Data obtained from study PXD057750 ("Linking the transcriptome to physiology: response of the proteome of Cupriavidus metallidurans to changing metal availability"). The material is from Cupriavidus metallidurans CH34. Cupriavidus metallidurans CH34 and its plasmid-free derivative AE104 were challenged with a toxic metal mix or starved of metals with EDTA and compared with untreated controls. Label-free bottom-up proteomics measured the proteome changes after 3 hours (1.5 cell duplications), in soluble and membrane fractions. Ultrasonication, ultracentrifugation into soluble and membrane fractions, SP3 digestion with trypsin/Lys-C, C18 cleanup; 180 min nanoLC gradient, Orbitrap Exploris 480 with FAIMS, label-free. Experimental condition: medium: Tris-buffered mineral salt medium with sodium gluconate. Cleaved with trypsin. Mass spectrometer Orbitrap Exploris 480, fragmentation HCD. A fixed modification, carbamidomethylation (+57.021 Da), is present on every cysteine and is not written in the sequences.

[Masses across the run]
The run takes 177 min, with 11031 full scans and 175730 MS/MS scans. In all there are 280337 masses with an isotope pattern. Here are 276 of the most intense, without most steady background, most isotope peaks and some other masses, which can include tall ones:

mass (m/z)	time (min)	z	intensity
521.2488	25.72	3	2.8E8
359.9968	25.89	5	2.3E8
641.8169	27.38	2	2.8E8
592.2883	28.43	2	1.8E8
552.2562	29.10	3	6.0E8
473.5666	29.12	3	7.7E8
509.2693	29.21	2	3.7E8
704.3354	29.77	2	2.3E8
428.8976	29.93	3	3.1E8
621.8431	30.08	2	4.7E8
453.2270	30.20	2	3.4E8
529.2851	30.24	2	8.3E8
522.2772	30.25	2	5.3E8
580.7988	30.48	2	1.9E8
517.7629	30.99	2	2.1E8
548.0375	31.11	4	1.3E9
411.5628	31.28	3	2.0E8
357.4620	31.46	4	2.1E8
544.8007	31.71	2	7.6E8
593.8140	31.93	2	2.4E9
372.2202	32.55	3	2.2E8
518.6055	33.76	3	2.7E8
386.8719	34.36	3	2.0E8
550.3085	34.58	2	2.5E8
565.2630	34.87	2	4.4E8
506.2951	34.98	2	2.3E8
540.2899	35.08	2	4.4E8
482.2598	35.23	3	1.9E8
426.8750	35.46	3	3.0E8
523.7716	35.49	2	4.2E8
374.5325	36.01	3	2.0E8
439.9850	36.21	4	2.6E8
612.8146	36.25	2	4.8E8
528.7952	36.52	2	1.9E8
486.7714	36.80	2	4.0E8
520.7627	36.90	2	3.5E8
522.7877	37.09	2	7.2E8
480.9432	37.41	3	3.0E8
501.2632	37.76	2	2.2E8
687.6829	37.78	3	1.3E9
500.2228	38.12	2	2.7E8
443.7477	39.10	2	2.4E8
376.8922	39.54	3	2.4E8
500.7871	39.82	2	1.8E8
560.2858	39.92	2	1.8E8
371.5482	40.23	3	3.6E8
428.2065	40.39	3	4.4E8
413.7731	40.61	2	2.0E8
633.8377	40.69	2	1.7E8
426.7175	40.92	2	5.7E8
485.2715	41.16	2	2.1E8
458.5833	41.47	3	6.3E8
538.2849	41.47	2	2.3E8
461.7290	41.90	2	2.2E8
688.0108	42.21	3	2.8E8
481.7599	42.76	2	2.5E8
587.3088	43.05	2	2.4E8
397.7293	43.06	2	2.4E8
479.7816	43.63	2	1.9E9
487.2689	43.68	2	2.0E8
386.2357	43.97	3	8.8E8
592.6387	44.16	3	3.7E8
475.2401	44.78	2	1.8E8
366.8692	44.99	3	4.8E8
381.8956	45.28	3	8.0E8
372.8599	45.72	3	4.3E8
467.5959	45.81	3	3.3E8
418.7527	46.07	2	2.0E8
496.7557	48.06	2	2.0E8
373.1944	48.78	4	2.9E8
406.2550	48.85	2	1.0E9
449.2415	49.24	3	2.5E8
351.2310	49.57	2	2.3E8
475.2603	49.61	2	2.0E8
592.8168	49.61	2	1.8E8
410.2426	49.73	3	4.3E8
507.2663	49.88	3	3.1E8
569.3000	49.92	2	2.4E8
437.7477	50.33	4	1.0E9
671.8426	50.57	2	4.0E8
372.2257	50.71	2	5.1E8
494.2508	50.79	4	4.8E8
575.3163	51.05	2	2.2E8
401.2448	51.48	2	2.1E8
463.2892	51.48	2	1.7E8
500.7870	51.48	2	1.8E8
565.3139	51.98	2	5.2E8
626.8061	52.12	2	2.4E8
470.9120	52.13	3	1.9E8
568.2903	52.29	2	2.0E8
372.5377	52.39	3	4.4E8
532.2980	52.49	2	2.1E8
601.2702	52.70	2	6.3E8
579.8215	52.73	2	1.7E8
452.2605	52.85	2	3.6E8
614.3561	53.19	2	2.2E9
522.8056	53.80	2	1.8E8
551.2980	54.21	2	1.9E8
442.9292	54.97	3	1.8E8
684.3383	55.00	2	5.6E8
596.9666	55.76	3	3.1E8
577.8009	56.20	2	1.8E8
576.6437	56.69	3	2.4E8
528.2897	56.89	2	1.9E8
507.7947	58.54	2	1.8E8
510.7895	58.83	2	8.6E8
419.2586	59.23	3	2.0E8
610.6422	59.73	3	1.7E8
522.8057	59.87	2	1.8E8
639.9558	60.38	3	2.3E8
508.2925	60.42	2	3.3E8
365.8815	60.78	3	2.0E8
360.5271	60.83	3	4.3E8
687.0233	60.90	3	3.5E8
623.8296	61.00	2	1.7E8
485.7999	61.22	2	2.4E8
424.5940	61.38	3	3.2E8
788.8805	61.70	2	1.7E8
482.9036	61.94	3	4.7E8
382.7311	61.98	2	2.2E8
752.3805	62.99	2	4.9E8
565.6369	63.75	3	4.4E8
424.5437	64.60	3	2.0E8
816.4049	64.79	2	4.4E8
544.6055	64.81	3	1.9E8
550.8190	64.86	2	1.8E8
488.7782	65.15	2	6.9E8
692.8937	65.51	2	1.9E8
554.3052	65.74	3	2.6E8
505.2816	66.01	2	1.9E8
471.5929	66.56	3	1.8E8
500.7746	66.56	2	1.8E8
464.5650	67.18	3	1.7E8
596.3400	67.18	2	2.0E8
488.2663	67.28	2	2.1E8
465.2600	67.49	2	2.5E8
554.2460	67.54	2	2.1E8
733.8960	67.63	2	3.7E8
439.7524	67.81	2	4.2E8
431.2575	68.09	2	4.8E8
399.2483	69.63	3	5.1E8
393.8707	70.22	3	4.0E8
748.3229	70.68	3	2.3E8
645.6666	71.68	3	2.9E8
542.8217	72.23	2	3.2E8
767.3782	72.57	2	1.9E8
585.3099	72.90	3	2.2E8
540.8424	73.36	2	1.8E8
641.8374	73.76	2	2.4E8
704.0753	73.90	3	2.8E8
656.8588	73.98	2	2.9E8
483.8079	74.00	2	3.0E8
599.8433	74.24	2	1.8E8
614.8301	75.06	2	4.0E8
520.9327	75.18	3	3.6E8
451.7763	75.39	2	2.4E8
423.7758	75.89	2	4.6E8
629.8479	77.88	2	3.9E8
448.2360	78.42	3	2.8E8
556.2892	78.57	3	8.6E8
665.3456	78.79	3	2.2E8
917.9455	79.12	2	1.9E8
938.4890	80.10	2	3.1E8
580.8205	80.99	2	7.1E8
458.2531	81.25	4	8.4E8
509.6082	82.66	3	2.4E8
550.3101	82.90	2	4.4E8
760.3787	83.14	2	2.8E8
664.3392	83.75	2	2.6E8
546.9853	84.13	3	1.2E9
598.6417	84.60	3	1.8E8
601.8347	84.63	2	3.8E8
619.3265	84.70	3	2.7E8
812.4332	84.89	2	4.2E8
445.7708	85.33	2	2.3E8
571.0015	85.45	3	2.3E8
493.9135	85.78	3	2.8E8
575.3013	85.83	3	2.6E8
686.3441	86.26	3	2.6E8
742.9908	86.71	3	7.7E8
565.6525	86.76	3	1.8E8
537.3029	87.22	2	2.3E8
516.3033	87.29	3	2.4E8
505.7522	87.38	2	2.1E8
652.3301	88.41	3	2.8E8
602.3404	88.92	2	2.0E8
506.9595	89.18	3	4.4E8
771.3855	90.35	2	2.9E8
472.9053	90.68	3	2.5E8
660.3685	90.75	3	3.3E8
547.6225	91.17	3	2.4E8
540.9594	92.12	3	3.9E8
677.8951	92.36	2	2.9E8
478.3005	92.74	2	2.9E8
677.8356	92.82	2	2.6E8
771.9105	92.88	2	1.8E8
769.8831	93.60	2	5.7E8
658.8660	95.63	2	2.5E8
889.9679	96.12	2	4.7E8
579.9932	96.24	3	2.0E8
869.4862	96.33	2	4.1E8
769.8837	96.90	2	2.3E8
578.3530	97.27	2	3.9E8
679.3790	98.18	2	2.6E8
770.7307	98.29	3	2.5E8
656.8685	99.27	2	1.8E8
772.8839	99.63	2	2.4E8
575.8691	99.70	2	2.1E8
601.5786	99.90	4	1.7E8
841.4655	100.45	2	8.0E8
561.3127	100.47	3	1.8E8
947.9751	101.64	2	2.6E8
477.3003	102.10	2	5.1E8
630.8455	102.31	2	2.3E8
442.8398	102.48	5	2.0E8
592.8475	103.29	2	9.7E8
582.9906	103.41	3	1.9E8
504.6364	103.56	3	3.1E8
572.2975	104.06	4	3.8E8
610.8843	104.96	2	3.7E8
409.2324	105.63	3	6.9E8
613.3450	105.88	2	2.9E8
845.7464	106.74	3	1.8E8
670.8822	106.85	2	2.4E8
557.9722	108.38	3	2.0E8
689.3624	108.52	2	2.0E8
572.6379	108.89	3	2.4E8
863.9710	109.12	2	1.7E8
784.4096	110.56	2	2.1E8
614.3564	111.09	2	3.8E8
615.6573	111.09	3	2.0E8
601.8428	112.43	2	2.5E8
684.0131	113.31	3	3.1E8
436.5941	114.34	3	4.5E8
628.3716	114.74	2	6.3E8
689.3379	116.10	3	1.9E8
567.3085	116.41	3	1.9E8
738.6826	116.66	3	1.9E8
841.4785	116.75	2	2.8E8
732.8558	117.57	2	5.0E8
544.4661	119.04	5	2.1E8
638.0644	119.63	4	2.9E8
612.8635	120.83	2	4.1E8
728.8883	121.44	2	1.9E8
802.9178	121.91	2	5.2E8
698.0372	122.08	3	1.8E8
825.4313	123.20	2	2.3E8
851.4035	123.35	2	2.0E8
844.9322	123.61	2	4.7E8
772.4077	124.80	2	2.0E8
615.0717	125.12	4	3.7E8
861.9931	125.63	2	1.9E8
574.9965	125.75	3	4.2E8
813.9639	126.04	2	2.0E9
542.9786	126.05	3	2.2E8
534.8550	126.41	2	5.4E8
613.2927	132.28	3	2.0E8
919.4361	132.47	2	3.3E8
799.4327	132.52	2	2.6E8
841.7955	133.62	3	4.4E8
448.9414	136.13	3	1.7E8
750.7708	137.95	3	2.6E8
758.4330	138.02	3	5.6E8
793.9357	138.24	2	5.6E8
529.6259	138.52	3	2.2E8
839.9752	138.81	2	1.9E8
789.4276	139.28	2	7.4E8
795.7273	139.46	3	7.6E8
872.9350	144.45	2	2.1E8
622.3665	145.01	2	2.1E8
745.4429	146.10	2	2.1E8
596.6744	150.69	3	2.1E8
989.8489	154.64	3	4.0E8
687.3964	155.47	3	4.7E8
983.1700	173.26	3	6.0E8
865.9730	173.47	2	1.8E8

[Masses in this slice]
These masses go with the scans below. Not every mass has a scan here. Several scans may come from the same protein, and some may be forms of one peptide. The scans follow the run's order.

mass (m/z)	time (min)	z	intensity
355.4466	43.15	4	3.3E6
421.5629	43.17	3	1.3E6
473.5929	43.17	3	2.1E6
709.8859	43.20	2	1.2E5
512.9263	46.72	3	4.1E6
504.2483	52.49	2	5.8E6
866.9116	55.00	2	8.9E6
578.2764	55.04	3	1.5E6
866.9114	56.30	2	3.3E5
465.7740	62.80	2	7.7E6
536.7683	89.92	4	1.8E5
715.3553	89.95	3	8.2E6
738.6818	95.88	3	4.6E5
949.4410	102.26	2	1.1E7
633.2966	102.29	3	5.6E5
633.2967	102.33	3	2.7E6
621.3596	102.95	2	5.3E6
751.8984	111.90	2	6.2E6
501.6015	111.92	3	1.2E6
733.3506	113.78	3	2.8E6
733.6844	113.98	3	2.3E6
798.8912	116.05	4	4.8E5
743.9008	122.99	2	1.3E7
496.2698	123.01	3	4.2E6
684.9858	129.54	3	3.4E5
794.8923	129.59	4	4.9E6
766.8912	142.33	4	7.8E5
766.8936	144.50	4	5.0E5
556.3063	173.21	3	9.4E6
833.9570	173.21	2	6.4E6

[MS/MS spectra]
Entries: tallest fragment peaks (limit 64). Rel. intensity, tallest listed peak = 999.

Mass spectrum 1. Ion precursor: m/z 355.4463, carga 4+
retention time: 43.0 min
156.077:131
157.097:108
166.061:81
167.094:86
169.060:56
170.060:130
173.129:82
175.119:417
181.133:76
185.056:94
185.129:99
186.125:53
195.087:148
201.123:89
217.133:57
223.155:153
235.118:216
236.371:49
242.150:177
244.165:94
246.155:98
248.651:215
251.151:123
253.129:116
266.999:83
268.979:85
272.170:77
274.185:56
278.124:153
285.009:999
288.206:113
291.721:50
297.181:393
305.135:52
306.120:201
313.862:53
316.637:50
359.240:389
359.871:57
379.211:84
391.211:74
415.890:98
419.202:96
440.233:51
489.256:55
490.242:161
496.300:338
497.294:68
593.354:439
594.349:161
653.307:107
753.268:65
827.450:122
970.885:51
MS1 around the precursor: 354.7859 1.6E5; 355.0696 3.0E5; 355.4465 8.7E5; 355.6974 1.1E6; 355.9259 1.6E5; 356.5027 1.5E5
Ranked matches:
1. GVQGHIAYPHLAR [99%]
From: Succinyl-diaminopimelate desuccinylase (dapE, Q1LNH3)
Annotation:
175.119	y1
246.155	y2
359.240	y3
496.300	y4
248.651	y4(2+)
593.354	y5
297.181	y5(2+)
827.450	y7
359.871	y9(3+)
157.097	b2
379.211	GHIA internal

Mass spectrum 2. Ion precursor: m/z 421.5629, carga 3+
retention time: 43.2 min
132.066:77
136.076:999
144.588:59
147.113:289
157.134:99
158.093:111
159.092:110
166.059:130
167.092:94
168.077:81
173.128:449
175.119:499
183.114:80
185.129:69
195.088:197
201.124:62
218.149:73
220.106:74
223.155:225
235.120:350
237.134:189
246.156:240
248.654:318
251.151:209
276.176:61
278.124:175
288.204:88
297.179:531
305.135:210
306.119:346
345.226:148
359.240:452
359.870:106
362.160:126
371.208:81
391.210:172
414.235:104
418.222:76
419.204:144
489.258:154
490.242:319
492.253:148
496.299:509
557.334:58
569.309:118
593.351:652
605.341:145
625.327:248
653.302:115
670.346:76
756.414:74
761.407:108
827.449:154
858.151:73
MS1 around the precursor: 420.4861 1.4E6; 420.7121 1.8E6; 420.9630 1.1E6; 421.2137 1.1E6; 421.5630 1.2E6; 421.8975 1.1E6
Against scan 1, this peptide measures about 156.09 Da lighter. The two peak together, so the shorter may have broken off the longer in the ion source. The peaks in common include scan 1's y2, y3, y4, y4(2+), y5, y5(2+), y7 and y9(3+).
Ranked matches:
1. QGHIAYPHLAR [99%]
From: Succinyl-diaminopimelate desuccinylase (dapE, Q1LNH3)
Annotation:
175.119	y1
246.156	y2
359.240	y3
496.299	y4
248.654	y4(2+)
593.351	y5
297.179	y5(2+)
756.414	y6
827.449	y7
359.870	y9(3+)
168.077	b2-18
305.135	b3-18
306.119	b3-17
418.222	b4-18
419.204	b4-17
489.258	b5-18
490.242	b5-17
653.302	b6-17
158.093	a2
157.134	IA-28 internal
167.092	GH-28 internal
185.129	IA internal
195.088	GH internal
223.155	HI-28 internal
235.120	PH internal
251.151	HI internal
136.076	imm. Y

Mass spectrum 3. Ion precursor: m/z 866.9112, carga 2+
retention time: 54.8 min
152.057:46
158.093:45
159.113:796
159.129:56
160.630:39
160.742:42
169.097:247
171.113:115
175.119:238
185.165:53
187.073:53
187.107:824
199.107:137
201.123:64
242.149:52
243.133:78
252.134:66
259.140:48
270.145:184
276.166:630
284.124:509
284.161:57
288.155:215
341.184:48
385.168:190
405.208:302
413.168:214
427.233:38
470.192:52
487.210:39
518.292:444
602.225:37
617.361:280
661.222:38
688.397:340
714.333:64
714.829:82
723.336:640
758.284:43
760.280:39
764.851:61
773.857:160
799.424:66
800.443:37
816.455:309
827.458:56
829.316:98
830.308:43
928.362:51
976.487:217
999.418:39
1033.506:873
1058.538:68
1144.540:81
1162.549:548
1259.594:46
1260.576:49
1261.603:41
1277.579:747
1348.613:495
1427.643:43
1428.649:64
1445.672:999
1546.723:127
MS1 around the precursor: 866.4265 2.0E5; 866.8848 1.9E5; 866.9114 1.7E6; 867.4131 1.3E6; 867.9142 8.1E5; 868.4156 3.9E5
Ranked matches:
1. SVTPADEGCQAVLETR [99%]
From: Succinyl-diaminopimelate desuccinylase (dapE, Q1LNH3)
Annotation:
175.119	y1
276.166	y2
405.208	y3
518.292	y4
617.361	y5
688.397	y6
816.455	y7
976.487	y8
1033.506	y9
1162.549	y10
1277.579	y11
1348.613	y12
1445.672	y13
723.336	y13(2+)
1546.723	y14
773.857	y14(2+)
187.107	b2
288.155	b3
158.093	y1-17
259.140	y2-17
799.424	y7-17
1144.540	y10-18
1427.643	y13-18
1428.649	y13-17
714.333	y13-18(2+)
714.829	y13-17(2+)
764.851	y14-18(2+)
169.097	b2-18
270.145	b3-18
159.113	a2
171.113	AV internal
199.107	TP internal
201.123	VT internal
243.133	LE internal
284.124	PAD internal
385.168	TPAD internal
413.168	PADE internal

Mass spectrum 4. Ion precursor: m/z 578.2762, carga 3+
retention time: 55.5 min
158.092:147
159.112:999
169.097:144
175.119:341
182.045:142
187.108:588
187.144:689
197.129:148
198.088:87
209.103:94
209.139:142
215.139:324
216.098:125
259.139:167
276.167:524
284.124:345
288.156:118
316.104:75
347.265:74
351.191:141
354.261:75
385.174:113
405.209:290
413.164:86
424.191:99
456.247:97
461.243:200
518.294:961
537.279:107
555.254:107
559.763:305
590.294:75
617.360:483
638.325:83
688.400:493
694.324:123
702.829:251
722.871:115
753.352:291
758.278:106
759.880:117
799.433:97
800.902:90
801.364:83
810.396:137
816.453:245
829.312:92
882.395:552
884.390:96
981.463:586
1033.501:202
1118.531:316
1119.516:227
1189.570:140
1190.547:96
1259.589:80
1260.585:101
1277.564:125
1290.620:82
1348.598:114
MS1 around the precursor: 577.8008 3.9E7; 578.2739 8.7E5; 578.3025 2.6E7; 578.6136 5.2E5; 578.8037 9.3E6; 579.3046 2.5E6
Same neutral mass as scan 3, at another charge. The peaks in common include scan 3's y3, y4, y5, y6, y7, y9, y11 and y12.
Ranked matches:
1. SVTPADEGCQAVLETR [99%]
From: Succinyl-diaminopimelate desuccinylase (dapE, Q1LNH3)
Annotation:
175.119	y1
276.167	y2
405.209	y3
518.294	y4
617.360	y5
688.400	y6
816.453	y7
1033.501	y9
1277.564	y11
1348.598	y12
187.108	b2
288.156	b3
456.247	b5
158.092	y1-17
259.139	y2-17
799.433	y7-17
1259.589	y11-18
169.097	b2-18
159.112	a2
284.124	PAD internal
385.174	TPAD internal
413.164	PADE internal
1260.585	y11-18 iso1

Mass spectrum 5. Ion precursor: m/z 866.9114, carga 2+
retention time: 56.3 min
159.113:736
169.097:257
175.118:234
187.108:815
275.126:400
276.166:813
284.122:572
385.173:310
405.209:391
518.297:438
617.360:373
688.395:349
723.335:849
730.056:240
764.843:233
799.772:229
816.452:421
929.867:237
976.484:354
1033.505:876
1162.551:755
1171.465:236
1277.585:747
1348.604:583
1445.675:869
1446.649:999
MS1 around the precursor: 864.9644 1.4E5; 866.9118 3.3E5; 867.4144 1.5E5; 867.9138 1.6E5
Same precursor as scan 3, but 2 min later. The peaks in common include that scan's y7, y8, y9, y10, y11, y12, y13 and y13(2+).
Ranked matches:
1. SVTPADEGCQAVLETR [99%]
From: Succinyl-diaminopimelate desuccinylase (dapE, Q1LNH3)
Annotation:
175.118	y1
276.166	y2
405.209	y3
518.297	y4
617.360	y5
688.395	y6
816.452	y7
976.484	y8
1033.505	y9
1162.551	y10
1277.585	y11
1348.604	y12
1445.675	y13
723.335	y13(2+)
187.108	b2
764.843	y14-18(2+)
169.097	b2-18
159.113	a2
284.122	PAD internal
385.173	TPAD internal

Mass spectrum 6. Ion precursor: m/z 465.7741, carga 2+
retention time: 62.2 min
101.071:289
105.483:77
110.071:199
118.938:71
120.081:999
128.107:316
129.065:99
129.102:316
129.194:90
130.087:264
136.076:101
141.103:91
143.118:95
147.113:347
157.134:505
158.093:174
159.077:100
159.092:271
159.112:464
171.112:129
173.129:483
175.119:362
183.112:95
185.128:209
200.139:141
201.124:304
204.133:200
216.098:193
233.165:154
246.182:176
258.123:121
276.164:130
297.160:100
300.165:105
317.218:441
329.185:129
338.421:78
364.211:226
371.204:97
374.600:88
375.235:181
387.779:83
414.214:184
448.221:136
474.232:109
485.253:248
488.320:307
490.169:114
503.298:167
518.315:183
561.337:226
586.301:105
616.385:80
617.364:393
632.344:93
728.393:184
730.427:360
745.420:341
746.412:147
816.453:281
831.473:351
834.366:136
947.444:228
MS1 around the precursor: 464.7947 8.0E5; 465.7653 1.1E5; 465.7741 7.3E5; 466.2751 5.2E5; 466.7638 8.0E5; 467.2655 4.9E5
Ranked matches:
1. VTNLWAVK [99%]
From: Succinyl-diaminopimelate desuccinylase (dapE, Q1LNH3)
Annotation:
147.113	y1
246.182	y2
317.218	y3
503.298	y4
616.385	y5
730.427	y6
831.473	y7
201.124	b2
129.102	y1-18
130.087	y1-17
183.112	b2-18
297.160	b3-18
173.129	a2
329.185	TNL internal
414.214	NLW internal
485.253	NLWA internal
159.092	imm. W

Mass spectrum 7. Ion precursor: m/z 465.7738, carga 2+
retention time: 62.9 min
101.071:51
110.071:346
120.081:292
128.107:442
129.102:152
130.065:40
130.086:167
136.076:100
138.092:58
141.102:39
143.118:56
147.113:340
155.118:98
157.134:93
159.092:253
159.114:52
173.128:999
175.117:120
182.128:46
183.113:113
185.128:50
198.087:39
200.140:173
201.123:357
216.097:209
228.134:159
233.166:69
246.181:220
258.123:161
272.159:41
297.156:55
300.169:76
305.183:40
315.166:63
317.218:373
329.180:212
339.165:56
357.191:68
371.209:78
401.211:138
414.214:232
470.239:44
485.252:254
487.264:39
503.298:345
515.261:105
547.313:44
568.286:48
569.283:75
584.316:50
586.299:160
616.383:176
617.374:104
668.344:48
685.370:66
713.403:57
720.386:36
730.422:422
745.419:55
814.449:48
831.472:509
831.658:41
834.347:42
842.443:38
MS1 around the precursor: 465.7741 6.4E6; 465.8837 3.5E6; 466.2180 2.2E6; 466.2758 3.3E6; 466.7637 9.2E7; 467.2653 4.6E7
The same precursor as scan 6. The peaks in common include that scan's b2, y1, y2, y3, y4, y5, y6 and y7.
Ranked matches:
1. VTNLWAVK [99%]
From: Succinyl-diaminopimelate desuccinylase (dapE, Q1LNH3)
Annotation:
147.113	y1
246.181	y2
317.218	y3
503.298	y4
616.383	y5
730.422	y6
831.472	y7
201.123	b2
315.166	b3
685.370	b6
129.102	y1-18
130.086	y1-17
713.403	y6-17
814.449	y7-17
183.113	b2-18
297.156	b3-18
668.344	b6-17
173.128	a2
198.087	TN-18 internal
200.140	NL-28 internal
216.097	TN internal
228.134	NL internal
258.123	WA internal
300.169	LW internal
329.180	TNL internal
357.191	WAV internal
371.209	LWA internal
414.214	NLW internal
485.252	NLWA internal
515.261	TNLW internal
159.092	imm. W

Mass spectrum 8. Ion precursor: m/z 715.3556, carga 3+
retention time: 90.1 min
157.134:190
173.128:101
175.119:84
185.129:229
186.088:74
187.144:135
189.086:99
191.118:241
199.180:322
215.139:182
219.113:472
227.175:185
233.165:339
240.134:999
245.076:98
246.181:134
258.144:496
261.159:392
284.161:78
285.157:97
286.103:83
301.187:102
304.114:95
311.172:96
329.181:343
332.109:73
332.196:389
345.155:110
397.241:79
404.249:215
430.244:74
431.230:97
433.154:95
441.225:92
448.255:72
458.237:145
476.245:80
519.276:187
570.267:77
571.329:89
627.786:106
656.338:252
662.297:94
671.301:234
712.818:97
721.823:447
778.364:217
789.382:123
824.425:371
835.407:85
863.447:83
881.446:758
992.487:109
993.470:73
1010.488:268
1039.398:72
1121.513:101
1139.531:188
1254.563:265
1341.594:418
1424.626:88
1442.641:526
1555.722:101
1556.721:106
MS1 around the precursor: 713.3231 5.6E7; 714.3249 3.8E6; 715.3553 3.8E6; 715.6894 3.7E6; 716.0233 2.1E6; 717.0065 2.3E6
Ranked matches:
1. GSIAFLITSDEEGPAHDGTVK [99%]
From: Succinyl-diaminopimelate desuccinylase (dapE, Q1LNH3)
Annotation:
246.181	y2
404.249	y4
519.276	y5
656.338	y6
824.425	y8
881.446	y9
441.225	y9(2+)
1010.488	y10
1139.531	y11
570.267	y11(2+)
1254.563	y12
627.786	y12(2+)
1341.594	y13
671.301	y13(2+)
1442.641	y14
721.823	y14(2+)
1555.722	y15
778.364	y15(2+)
258.144	b3
329.181	b4
476.245	b5
992.487	y10-18
993.470	y10-17
1121.513	y11-18
662.297	y13-18(2+)
1424.626	y14-18
712.818	y14-18(2+)
240.134	b3-18
311.172	b4-18
458.237	b5-18
571.329	b6-18
301.187	a4
448.255	a5
157.134	IA-28 internal
185.129	IA internal
187.144	IT-28 internal
189.086	TS internal
191.118	AF-28 internal
199.180	LI-28 internal
215.139	IT internal
219.113	AF internal
227.175	LI internal
233.165	FL-28 internal
245.076	DE internal
261.159	FL internal
286.103	TSD-18 internal
304.114	TSD internal
332.109	SDE internal
332.196	IAF internal
433.154	TSDE internal
1556.721	y15 iso1

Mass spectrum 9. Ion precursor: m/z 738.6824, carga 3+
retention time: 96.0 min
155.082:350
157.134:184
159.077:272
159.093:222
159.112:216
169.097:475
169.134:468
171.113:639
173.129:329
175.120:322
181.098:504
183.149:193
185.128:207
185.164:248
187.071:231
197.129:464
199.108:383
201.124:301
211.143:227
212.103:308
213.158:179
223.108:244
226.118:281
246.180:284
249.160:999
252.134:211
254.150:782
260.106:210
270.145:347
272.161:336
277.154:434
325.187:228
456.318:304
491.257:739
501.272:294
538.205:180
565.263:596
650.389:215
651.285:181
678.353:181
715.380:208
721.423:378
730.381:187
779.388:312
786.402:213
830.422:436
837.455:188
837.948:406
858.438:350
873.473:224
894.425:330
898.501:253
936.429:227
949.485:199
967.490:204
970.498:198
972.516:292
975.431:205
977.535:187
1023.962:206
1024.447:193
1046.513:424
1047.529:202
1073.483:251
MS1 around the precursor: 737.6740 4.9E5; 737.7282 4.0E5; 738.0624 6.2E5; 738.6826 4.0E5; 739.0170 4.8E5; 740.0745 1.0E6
Ranked matches:
1. LDYCVVGEPTSVDTLGDM(ox)VK [90%]
From: Succinyl-diaminopimelate desuccinylase (dapE, Q1LNH3)
Annotation:
246.180	y2
565.263	y5
678.353	y6
779.388	y7
894.425	y8
651.285	b5
936.429	b8
830.422	y8-64
201.124	a2

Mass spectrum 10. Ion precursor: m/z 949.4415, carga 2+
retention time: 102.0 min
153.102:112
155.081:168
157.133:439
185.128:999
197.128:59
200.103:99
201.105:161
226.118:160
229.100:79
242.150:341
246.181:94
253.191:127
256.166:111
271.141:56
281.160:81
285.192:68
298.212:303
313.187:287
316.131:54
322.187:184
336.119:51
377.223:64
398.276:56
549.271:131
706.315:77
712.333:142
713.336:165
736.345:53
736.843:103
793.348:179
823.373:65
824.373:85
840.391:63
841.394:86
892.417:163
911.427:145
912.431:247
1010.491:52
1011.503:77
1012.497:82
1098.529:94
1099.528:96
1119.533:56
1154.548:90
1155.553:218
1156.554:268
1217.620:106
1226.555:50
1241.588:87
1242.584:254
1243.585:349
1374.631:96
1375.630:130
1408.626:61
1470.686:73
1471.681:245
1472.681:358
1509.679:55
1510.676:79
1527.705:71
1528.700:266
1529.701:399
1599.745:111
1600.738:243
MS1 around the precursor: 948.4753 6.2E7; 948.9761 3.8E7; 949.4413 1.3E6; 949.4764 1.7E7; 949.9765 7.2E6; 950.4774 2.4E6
Ranked matches:
1. ALGFTCENIVSGPDDFR [99%]
From: Succinyl-diaminopimelate desuccinylase (dapE, Q1LNH3)
Annotation:
322.187	y2
706.315	y6
793.348	y7
892.417	y8
1119.533	y10
1408.626	y12
185.128	b2
242.150	b3
157.133	a2

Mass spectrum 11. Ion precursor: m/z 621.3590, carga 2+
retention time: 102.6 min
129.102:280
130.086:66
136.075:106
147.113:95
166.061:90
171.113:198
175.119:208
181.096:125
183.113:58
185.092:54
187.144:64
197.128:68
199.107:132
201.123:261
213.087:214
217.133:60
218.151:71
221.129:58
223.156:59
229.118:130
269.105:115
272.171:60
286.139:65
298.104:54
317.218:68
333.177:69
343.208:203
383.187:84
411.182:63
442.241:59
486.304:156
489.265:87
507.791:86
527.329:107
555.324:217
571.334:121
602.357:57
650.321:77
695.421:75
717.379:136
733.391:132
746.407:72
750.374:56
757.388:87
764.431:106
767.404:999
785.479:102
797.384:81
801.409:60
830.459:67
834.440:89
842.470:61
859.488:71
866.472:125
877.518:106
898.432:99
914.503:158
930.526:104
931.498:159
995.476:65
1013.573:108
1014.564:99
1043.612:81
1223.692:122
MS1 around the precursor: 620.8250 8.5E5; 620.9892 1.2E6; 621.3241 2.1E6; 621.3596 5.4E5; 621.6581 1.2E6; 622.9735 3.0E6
Ranked matches:
1. PTLALTEDLIR [90%]
From: Succinyl-diaminopimelate desuccinylase (dapE, Q1LNH3)
Annotation:
175.119	y1
746.407	y6
859.488	y7
930.526	y8
1043.612	y9
199.107	b2
842.470	y7-17
181.096	b2-18
171.113	a2

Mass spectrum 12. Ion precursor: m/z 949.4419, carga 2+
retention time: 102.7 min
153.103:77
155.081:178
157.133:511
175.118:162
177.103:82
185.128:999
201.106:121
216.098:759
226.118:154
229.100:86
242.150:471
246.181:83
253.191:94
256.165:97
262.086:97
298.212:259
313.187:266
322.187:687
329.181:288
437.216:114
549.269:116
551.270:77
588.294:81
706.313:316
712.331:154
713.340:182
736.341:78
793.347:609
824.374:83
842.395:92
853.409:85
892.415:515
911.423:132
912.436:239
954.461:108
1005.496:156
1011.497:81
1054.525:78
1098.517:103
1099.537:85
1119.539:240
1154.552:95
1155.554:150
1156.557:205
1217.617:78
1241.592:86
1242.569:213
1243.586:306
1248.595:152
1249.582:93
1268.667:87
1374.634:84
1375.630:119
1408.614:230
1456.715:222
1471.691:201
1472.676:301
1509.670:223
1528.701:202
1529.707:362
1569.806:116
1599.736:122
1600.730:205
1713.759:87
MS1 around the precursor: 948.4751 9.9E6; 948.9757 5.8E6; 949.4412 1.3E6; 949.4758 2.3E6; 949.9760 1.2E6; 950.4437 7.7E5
The same precursor as scan 10. The peaks in common include that scan's b2, b3, y2, y6, y7, y8, y10 and y12.
Ranked matches:
1. ALGFTCENIVSGPDDFR [99%]
From: Succinyl-diaminopimelate desuccinylase (dapE, Q1LNH3)
Annotation:
175.118	y1
322.187	y2
437.216	y3
706.313	y6
793.347	y7
892.415	y8
1005.496	y9
1119.539	y10
1248.595	y11
1408.614	y12
1509.670	y13
1713.759	y15
185.128	b2
242.150	b3
1249.582	b12
551.270	y10-18(2+)
157.133	a2
155.081	GP internal
262.086	TC internal

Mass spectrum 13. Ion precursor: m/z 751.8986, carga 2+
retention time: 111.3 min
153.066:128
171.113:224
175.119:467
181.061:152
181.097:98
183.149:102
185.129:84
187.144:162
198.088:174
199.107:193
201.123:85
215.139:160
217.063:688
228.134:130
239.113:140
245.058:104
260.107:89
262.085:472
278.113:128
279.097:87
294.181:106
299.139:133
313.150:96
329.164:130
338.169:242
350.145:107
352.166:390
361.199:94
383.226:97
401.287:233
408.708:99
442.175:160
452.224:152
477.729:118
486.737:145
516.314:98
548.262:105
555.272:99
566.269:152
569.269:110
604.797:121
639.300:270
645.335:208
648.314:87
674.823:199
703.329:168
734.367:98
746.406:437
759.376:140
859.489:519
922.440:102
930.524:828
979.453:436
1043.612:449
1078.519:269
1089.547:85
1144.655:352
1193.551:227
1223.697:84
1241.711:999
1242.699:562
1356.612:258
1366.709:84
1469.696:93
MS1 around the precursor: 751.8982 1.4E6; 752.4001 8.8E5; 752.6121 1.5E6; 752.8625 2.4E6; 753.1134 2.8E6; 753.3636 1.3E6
Compared with scan 11, the neutral mass is about 261.08 Da heavier. The peaks in common include that scan's y1, y6, y7, y8 and y9.
Ranked matches:
1. M(ox)NPTLALTEDLIR [99%]
From: Succinyl-diaminopimelate desuccinylase (dapE, Q1LNH3)
Annotation:
175.119	y1
401.287	y3
516.314	y4
746.406	y6
859.489	y7
930.524	y8
1043.612	y9
1144.655	y10
1241.711	y11
262.085	b2
1223.697	y11-18
198.088	b2-64
245.058	b2-17
442.175	b4-18
313.150	NPT internal
383.226	PTLA internal
Further peaks fit a co-eluting peptide: HTNVGGHISSFASAATLYDVGYNHFWR/4 at m/z 752.61, with b2 239.113, y2 361.199, b4 452.224, b6 566.269, b7 703.329, y7 979.453, y8 1078.519, y9 1193.551, y10 1356.612, y11 1469.696

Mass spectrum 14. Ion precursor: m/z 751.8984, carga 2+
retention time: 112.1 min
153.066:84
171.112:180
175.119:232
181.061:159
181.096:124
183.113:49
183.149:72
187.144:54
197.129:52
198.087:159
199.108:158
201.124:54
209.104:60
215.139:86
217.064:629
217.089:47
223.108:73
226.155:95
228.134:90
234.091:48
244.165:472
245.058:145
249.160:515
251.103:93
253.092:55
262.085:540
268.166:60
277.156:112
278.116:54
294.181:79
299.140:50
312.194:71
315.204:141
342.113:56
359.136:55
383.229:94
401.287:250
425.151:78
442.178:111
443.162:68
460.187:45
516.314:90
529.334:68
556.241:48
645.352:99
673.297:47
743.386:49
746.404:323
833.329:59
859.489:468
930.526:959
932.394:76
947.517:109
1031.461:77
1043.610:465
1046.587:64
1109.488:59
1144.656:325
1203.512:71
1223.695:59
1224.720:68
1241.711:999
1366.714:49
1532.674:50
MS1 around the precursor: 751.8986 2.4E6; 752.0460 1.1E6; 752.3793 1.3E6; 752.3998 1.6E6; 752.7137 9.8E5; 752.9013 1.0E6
Same precursor as scan 13. Shared peaks include scan 13's y3, y4, y6, y7, y8, y9, y10 and y11.
Ranked matches:
1. M(ox)NPTLALTEDLIR [99%]
From: Succinyl-diaminopimelate desuccinylase (dapE, Q1LNH3)
Annotation:
175.119	y1
401.287	y3
516.314	y4
645.352	y5
746.404	y6
859.489	y7
930.526	y8
1043.610	y9
1144.656	y10
1241.711	y11
262.085	b2
359.136	b3
460.187	b4
1223.695	y11-18
198.087	b2-64
245.058	b2-17
342.113	b3-17
442.178	b4-18
443.162	b4-17
556.241	b5-17
234.091	a2
743.386	parent-17(2+)
171.112	PT-28 internal
181.096	PT-18 internal
187.144	TL-28 internal
197.129	TL-18 internal
199.108	PT internal
215.139	TL internal
294.181	PTL-18 internal
312.194	PTL internal
383.229	PTLA internal

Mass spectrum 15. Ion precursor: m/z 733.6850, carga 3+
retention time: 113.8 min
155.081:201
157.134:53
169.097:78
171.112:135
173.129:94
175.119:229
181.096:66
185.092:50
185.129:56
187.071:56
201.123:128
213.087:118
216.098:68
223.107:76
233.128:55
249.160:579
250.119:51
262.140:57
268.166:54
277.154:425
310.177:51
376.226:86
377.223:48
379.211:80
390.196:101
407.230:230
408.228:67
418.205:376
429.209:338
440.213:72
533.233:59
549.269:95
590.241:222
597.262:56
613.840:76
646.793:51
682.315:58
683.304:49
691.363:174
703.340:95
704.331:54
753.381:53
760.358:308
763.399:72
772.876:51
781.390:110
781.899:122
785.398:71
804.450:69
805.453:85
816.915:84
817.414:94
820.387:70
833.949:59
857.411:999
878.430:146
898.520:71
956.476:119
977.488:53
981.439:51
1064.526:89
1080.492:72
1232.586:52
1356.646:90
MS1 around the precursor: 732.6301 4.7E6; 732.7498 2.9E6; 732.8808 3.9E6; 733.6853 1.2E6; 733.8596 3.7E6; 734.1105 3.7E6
Ranked matches:
1. LDYCVVGEPTSVDTLGDMVK selected as M+1 [90%]
From: Succinyl-diaminopimelate desuccinylase (dapE, Q1LNH3)
Annotation:
377.223	y3
549.269	y5
763.399	y7
878.430	y8
977.488	y9
1064.526	y10
201.123	a2

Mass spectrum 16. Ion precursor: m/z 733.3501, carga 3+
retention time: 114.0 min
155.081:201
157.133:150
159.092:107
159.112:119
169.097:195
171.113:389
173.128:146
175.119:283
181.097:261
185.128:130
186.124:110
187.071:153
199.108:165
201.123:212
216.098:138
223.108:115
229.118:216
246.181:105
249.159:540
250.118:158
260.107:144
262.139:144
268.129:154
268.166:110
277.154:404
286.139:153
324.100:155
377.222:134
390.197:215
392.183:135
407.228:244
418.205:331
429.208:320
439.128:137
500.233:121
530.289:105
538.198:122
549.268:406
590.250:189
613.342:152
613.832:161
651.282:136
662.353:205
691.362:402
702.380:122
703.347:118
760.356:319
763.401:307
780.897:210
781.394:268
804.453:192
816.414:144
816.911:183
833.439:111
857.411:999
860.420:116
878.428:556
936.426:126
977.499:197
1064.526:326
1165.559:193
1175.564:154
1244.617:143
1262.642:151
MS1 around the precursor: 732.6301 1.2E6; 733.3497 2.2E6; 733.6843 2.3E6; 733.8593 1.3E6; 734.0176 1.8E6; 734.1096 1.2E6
Relative to scan 9, the neutral mass is about 16.00 Da lighter. Recurring here: that scan's b5 and y2. Shifted by that mass: that scan's y5 to 549.268, y6 to 662.353, y7 to 763.401, y8 to 878.428.
Ranked matches:
1. LDYCVVGEPTSVDTLGDMVK [99%]
From: Succinyl-diaminopimelate desuccinylase (dapE, Q1LNH3)
Annotation:
246.181	y2
377.222	y3
549.268	y5
662.353	y6
763.401	y7
878.428	y8
977.499	y9
1064.526	y10
1262.642	y12
229.118	b2
392.183	b3
651.282	b5
860.420	y8-18
1244.617	y12-18
201.123	a2
268.129	VGE-18 internal
286.139	VGE internal
439.128	DYC internal
500.233	PTSVD internal
538.198	DYCV internal

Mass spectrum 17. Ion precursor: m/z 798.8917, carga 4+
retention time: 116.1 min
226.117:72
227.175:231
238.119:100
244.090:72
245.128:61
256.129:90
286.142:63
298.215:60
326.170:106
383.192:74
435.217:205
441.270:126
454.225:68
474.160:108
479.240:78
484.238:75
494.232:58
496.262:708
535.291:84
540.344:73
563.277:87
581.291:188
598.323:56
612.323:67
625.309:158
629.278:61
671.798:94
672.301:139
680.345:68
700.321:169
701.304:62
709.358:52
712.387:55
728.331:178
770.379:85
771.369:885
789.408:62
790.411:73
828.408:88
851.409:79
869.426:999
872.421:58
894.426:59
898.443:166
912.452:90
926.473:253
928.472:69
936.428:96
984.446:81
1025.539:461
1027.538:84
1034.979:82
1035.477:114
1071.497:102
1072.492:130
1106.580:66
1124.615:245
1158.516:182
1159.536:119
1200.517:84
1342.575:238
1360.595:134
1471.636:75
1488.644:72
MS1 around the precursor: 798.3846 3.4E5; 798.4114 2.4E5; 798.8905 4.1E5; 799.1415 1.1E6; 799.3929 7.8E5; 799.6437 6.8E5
Ranked matches:
1. LLAFAGHTDVVPTGPLDQW(ox)SSDPFEPSHR [40%]
From: Succinyl-diaminopimelate desuccinylase (dapE, Q1LNH3), if the peptide is right
Annotation:
496.262	y4
625.309	y5
869.426	y7
435.217	y7(2+)
984.446	y8
1071.497	y9
1158.516	y10
1360.595	y11
1488.644	y12
1034.979	y18(2+)
227.175	b2
298.215	b3
926.473	b9
1025.539	b10
1124.615	b11
479.240	y4-17
851.409	y7-18
1342.575	y11-18
671.798	y11-18(2+)
1471.636	y12-17
238.119	PTG-18 internal
245.128	PF internal
256.129	PTG internal
326.170	PLD internal
383.192	GPLD internal
581.291	PTGPLD internal
672.301	y11-18(2+) iso1
1035.477	y18(2+) iso1
1072.492	y9 iso1

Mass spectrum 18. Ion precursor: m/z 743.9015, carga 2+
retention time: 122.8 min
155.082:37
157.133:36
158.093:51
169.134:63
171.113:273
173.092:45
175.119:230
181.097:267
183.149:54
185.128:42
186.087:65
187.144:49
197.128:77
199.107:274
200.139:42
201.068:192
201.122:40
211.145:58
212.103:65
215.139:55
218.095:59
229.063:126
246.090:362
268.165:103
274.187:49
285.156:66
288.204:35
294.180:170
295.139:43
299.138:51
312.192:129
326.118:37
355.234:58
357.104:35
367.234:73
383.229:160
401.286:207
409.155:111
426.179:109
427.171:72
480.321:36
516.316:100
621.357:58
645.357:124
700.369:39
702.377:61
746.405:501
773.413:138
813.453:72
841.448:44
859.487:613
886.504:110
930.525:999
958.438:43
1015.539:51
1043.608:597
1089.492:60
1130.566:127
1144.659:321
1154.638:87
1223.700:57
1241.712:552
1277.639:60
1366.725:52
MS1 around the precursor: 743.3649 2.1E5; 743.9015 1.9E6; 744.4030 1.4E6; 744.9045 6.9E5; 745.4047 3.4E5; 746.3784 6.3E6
Relative to scan 14, the neutral mass is about 15.99 Da lighter. The peaks in common include scan 14's y4, y5, y6, y7, y8, y9, y10 and y11. Shifted by that mass: scan 14's b2 to 246.090.
Ranked matches:
1. MNPTLALTEDLIR [99%]
From: Succinyl-diaminopimelate desuccinylase (dapE, Q1LNH3)
Annotation:
175.119	y1
288.204	y2
401.286	y3
516.316	y4
645.357	y5
746.405	y6
859.487	y7
930.525	y8
1043.608	y9
1144.659	y10
1241.712	y11
621.357	y11(2+)
246.090	b2
158.093	y1-17
1223.700	y11-18
229.063	b2-17
326.118	b3-17
426.179	b4-18
218.095	a2
157.133	LA-28 internal
171.113	PT-28 internal
181.097	PT-18 internal
185.128	LA internal
187.144	TL-28 internal
197.128	TL-18 internal
199.107	PT internal
212.103	NP internal
215.139	TL internal
294.180	PTL-18 internal
312.192	PTL internal
383.229	PTLA internal

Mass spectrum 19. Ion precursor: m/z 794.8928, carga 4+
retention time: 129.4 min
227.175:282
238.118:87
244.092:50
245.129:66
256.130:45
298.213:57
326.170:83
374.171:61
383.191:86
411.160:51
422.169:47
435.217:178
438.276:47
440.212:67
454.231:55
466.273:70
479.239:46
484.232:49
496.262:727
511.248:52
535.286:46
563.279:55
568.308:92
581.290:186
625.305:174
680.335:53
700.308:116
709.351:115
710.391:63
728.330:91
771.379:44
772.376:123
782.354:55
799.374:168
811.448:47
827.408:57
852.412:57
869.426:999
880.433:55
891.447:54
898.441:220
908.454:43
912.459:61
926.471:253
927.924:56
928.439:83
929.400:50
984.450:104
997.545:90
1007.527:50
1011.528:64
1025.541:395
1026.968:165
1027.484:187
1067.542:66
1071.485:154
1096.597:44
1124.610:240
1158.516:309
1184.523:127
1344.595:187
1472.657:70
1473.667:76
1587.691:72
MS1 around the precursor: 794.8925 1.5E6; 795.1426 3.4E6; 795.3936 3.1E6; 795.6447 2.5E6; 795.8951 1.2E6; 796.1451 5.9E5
Ranked matches:
1. LLAFAGHTDVVPTGPLDQWSSDPFEPSHR [99%]
From: Succinyl-diaminopimelate desuccinylase (dapE, Q1LNH3)
Annotation:
496.262	y4
625.305	y5
772.376	y6
869.426	y7
435.217	y7(2+)
984.450	y8
1071.485	y9
1158.516	y10
1344.595	y11
1472.657	y12
1587.691	y13
927.924	y16(2+)
1026.968	y18(2+)
227.175	b2
298.213	b3
710.391	b7
811.448	b8
926.471	b9
1025.541	b10
1124.610	b11
479.239	y4-17
908.454	b9-18
1007.527	b10-18
997.545	a10
238.118	PTG-18 internal
244.092	DQ internal
245.129	PF internal
256.130	PTG internal
326.170	PLD internal
374.171	PFE internal
383.191	GPLD internal
411.160	GHTD internal
454.231	PLDQ internal
581.290	PTGPLD internal
1473.667	y12 iso1

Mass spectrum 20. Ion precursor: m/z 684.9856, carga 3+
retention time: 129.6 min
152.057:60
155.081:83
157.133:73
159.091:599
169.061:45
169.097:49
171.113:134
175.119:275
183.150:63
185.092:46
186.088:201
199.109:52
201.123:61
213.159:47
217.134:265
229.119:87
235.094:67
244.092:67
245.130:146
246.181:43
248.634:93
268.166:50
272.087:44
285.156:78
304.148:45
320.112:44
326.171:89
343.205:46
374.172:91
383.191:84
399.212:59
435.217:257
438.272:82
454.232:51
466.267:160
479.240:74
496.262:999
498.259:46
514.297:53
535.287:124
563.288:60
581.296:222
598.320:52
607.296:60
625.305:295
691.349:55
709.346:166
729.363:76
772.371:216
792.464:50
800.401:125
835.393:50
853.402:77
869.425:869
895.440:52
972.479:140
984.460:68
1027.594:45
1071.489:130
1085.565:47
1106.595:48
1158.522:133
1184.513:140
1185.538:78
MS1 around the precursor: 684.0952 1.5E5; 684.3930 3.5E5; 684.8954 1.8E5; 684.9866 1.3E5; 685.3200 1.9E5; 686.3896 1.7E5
Relative to scan 19, the neutral mass is about 1123.61 Da lighter. Shared peaks include that scan's y4, y5, y6, y7, y7(2+), y8, y9 and y10.
Ranked matches:
1. PTGPLDQWSSDPFEPSHR [99%]
From: Succinyl-diaminopimelate desuccinylase (dapE, Q1LNH3)
Annotation:
175.119	y1
399.212	y3
496.262	y4
248.634	y4(2+)
625.305	y5
772.371	y6
869.425	y7
435.217	y7(2+)
984.460	y8
1071.489	y9
1158.522	y10
199.109	b2
466.267	b5
581.296	b6
709.346	b7
895.440	b8
1184.513	b11
479.240	y4-17
607.296	y5-18
304.148	y5-18(2+)
563.288	b6-18
691.349	b7-18
171.113	a2
438.272	a5
155.081	GP internal
185.092	PS internal
201.123	LD-28 internal
217.134	PF-28 internal
229.119	LD internal
244.092	DQ internal
245.130	PF internal
268.166	GPL internal
326.171	PLD internal
374.172	PFE internal
383.191	GPLD internal
454.232	PLDQ internal
159.091	imm. W

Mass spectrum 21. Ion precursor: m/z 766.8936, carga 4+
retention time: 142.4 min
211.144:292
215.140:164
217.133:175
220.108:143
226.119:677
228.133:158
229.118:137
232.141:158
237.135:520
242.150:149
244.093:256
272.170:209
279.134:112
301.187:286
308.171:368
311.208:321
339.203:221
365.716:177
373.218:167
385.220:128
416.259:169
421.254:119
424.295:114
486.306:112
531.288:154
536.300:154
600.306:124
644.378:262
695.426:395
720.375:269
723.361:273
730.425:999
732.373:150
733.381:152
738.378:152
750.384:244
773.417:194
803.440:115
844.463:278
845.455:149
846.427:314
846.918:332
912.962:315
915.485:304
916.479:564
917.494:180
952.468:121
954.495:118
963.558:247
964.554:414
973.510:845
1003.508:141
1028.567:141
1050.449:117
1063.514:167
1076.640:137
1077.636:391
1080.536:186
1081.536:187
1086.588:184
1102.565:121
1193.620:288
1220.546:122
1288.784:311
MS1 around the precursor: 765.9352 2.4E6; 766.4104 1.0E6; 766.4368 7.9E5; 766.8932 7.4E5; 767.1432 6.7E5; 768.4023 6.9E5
Ranked matches:
1. VHAILDQHGLDYTLDWTLGGEPFLTPR [99%]
From: Succinyl-diaminopimelate desuccinylase (dapE, Q1LNH3)
Annotation:
272.170	y2
373.218	y3
486.306	y4
730.425	y6
365.716	y6(2+)
916.479	y8
973.510	y9
1086.588	y10
237.135	b2
308.171	b3
421.254	b4
600.306	b11(2+)
732.373	b13(2+)
846.427	b15(2+)
954.495	b9-17
723.361	b13-18(2+)
228.133	LGG internal
244.093	GGE internal

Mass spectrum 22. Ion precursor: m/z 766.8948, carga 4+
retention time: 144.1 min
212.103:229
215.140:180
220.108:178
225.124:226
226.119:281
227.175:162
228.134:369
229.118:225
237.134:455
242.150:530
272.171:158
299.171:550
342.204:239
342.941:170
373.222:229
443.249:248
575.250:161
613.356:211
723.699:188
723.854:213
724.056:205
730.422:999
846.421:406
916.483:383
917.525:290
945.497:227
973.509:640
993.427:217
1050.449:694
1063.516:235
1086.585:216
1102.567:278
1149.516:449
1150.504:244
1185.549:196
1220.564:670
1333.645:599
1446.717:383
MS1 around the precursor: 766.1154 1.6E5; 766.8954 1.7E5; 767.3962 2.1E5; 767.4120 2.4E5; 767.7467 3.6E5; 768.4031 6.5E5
The same precursor as scan 21, but 2 min later. Recurring here: that scan's b2, b15(2+), y2, y3, y6, y8, y9 and y10.
Ranked matches:
1. VHAILDQHGLDYTLDWTLGGEPFLTPR [90%]
From: Succinyl-diaminopimelate desuccinylase (dapE, Q1LNH3)
Annotation:
272.171	y2
373.222	y3
730.422	y6
916.483	y8
973.509	y9
1086.585	y10
237.134	b2
846.421	b15(2+)
723.854	b13-17(2+)
228.134	LGG internal
342.204	ILD internal

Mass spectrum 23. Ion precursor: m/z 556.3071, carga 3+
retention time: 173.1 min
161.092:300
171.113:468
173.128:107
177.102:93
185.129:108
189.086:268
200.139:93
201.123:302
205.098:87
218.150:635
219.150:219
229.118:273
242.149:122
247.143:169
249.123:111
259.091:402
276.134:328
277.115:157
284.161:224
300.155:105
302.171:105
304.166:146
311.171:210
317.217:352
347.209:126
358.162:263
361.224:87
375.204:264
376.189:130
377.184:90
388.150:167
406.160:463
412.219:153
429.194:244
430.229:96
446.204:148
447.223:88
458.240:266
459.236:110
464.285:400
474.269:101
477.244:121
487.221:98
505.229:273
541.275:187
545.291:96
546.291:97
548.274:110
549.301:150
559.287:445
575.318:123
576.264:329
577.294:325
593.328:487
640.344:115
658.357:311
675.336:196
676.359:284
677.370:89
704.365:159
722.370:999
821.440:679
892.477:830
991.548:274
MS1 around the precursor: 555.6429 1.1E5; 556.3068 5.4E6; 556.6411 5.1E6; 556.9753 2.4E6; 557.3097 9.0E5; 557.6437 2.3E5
Ranked matches:
1. TSIAGFVVAVEEFVAK [99%]
From: Succinyl-diaminopimelate desuccinylase (dapE, Q1LNH3)
Annotation:
218.150	y2
317.217	y3
464.285	y4
593.328	y5
722.370	y6
821.440	y7
892.477	y8
991.548	y9
189.086	b2
302.171	b3
430.229	b5
577.294	b6
676.359	b7
200.139	y2-18
201.123	y2-17
575.318	y5-18
704.365	y6-18
284.161	b3-18
412.219	b5-18
559.287	b6-18
658.357	b7-18
161.092	a2
549.301	a6
171.113	VA internal
177.102	GF-28 internal
185.129	IA internal
205.098	GF internal
219.150	FV-28 internal
229.118	VE internal
242.149	IAG internal
247.143	FV internal
259.091	EE internal
276.134	AGF internal
300.155	AVE internal
304.166	GFV internal
358.162	VEE internal
375.204	AGFV internal
376.189	EFV internal
388.150	EEF-18 internal
406.160	EEF internal
429.194	AVEE internal
447.223	EFVA internal
505.229	VEEF internal

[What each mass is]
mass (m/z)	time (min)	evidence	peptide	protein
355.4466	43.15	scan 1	GVQGHIAYPHLAR	dapE
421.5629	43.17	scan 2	QGHIAYPHLAR	dapE
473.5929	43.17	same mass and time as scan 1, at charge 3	GVQGHIAYPHLAR	dapE
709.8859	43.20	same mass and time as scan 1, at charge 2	GVQGHIAYPHLAR	dapE
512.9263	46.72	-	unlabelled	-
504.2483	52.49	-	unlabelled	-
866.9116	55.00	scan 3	SVTPADEGCQAVLETR	dapE
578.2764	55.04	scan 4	SVTPADEGCQAVLETR	dapE
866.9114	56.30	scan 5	SVTPADEGCQAVLETR	dapE
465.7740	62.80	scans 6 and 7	VTNLWAVK	dapE
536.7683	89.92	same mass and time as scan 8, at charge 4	GSIAFLITSDEEGPAHDGTVK	dapE
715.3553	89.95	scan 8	GSIAFLITSDEEGPAHDGTVK	dapE
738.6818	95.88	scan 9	LDYCVVGEPTSVDTLGDM(ox)VK	dapE
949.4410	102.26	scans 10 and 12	ALGFTCENIVSGPDDFR	dapE
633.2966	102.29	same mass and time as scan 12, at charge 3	ALGFTCENIVSGPDDFR	dapE
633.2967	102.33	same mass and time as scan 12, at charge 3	ALGFTCENIVSGPDDFR	dapE
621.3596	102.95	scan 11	PTLALTEDLIR	dapE
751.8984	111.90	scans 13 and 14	M(ox)NPTLALTEDLIR	dapE
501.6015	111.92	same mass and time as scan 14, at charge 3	M(ox)NPTLALTEDLIR	dapE
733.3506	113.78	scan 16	LDYCVVGEPTSVDTLGDMVK	dapE
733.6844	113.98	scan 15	LDYCVVGEPTSVDTLGDMVK selected as M+1	dapE
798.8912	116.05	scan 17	LLAFAGHTDVVPTGPLDQW(ox)SSDPFEPSHR (only a guess)	dapE, if the peptide is right
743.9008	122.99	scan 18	MNPTLALTEDLIR	dapE
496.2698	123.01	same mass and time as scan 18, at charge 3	MNPTLALTEDLIR	dapE
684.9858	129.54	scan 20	PTGPLDQWSSDPFEPSHR	dapE
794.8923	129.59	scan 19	LLAFAGHTDVVPTGPLDQWSSDPFEPSHR	dapE
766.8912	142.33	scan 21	VHAILDQHGLDYTLDWTLGGEPFLTPR	dapE
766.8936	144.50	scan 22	VHAILDQHGLDYTLDWTLGGEPFLTPR	dapE
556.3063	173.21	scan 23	TSIAGFVVAVEEFVAK	dapE
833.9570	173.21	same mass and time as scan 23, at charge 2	TSIAGFVVAVEEFVAK	dapE

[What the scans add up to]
- Scans 1, 2, 3, 4, 5, 6, 7, 8, 9, 10, 11, 12, 13, 14, 15, 16, 18, 19, 20, 21, 22 and 23: 13 peptides of Succinyl-diaminopimelate desuccinylase (dapE, Q1LNH3). These scans cover residues 1-13, 16-31, 34-58, 68-96, 110-125, 131-151, 163-182, 197-209 and 279-305 of its 383 residues. Scan 17 may belong here too.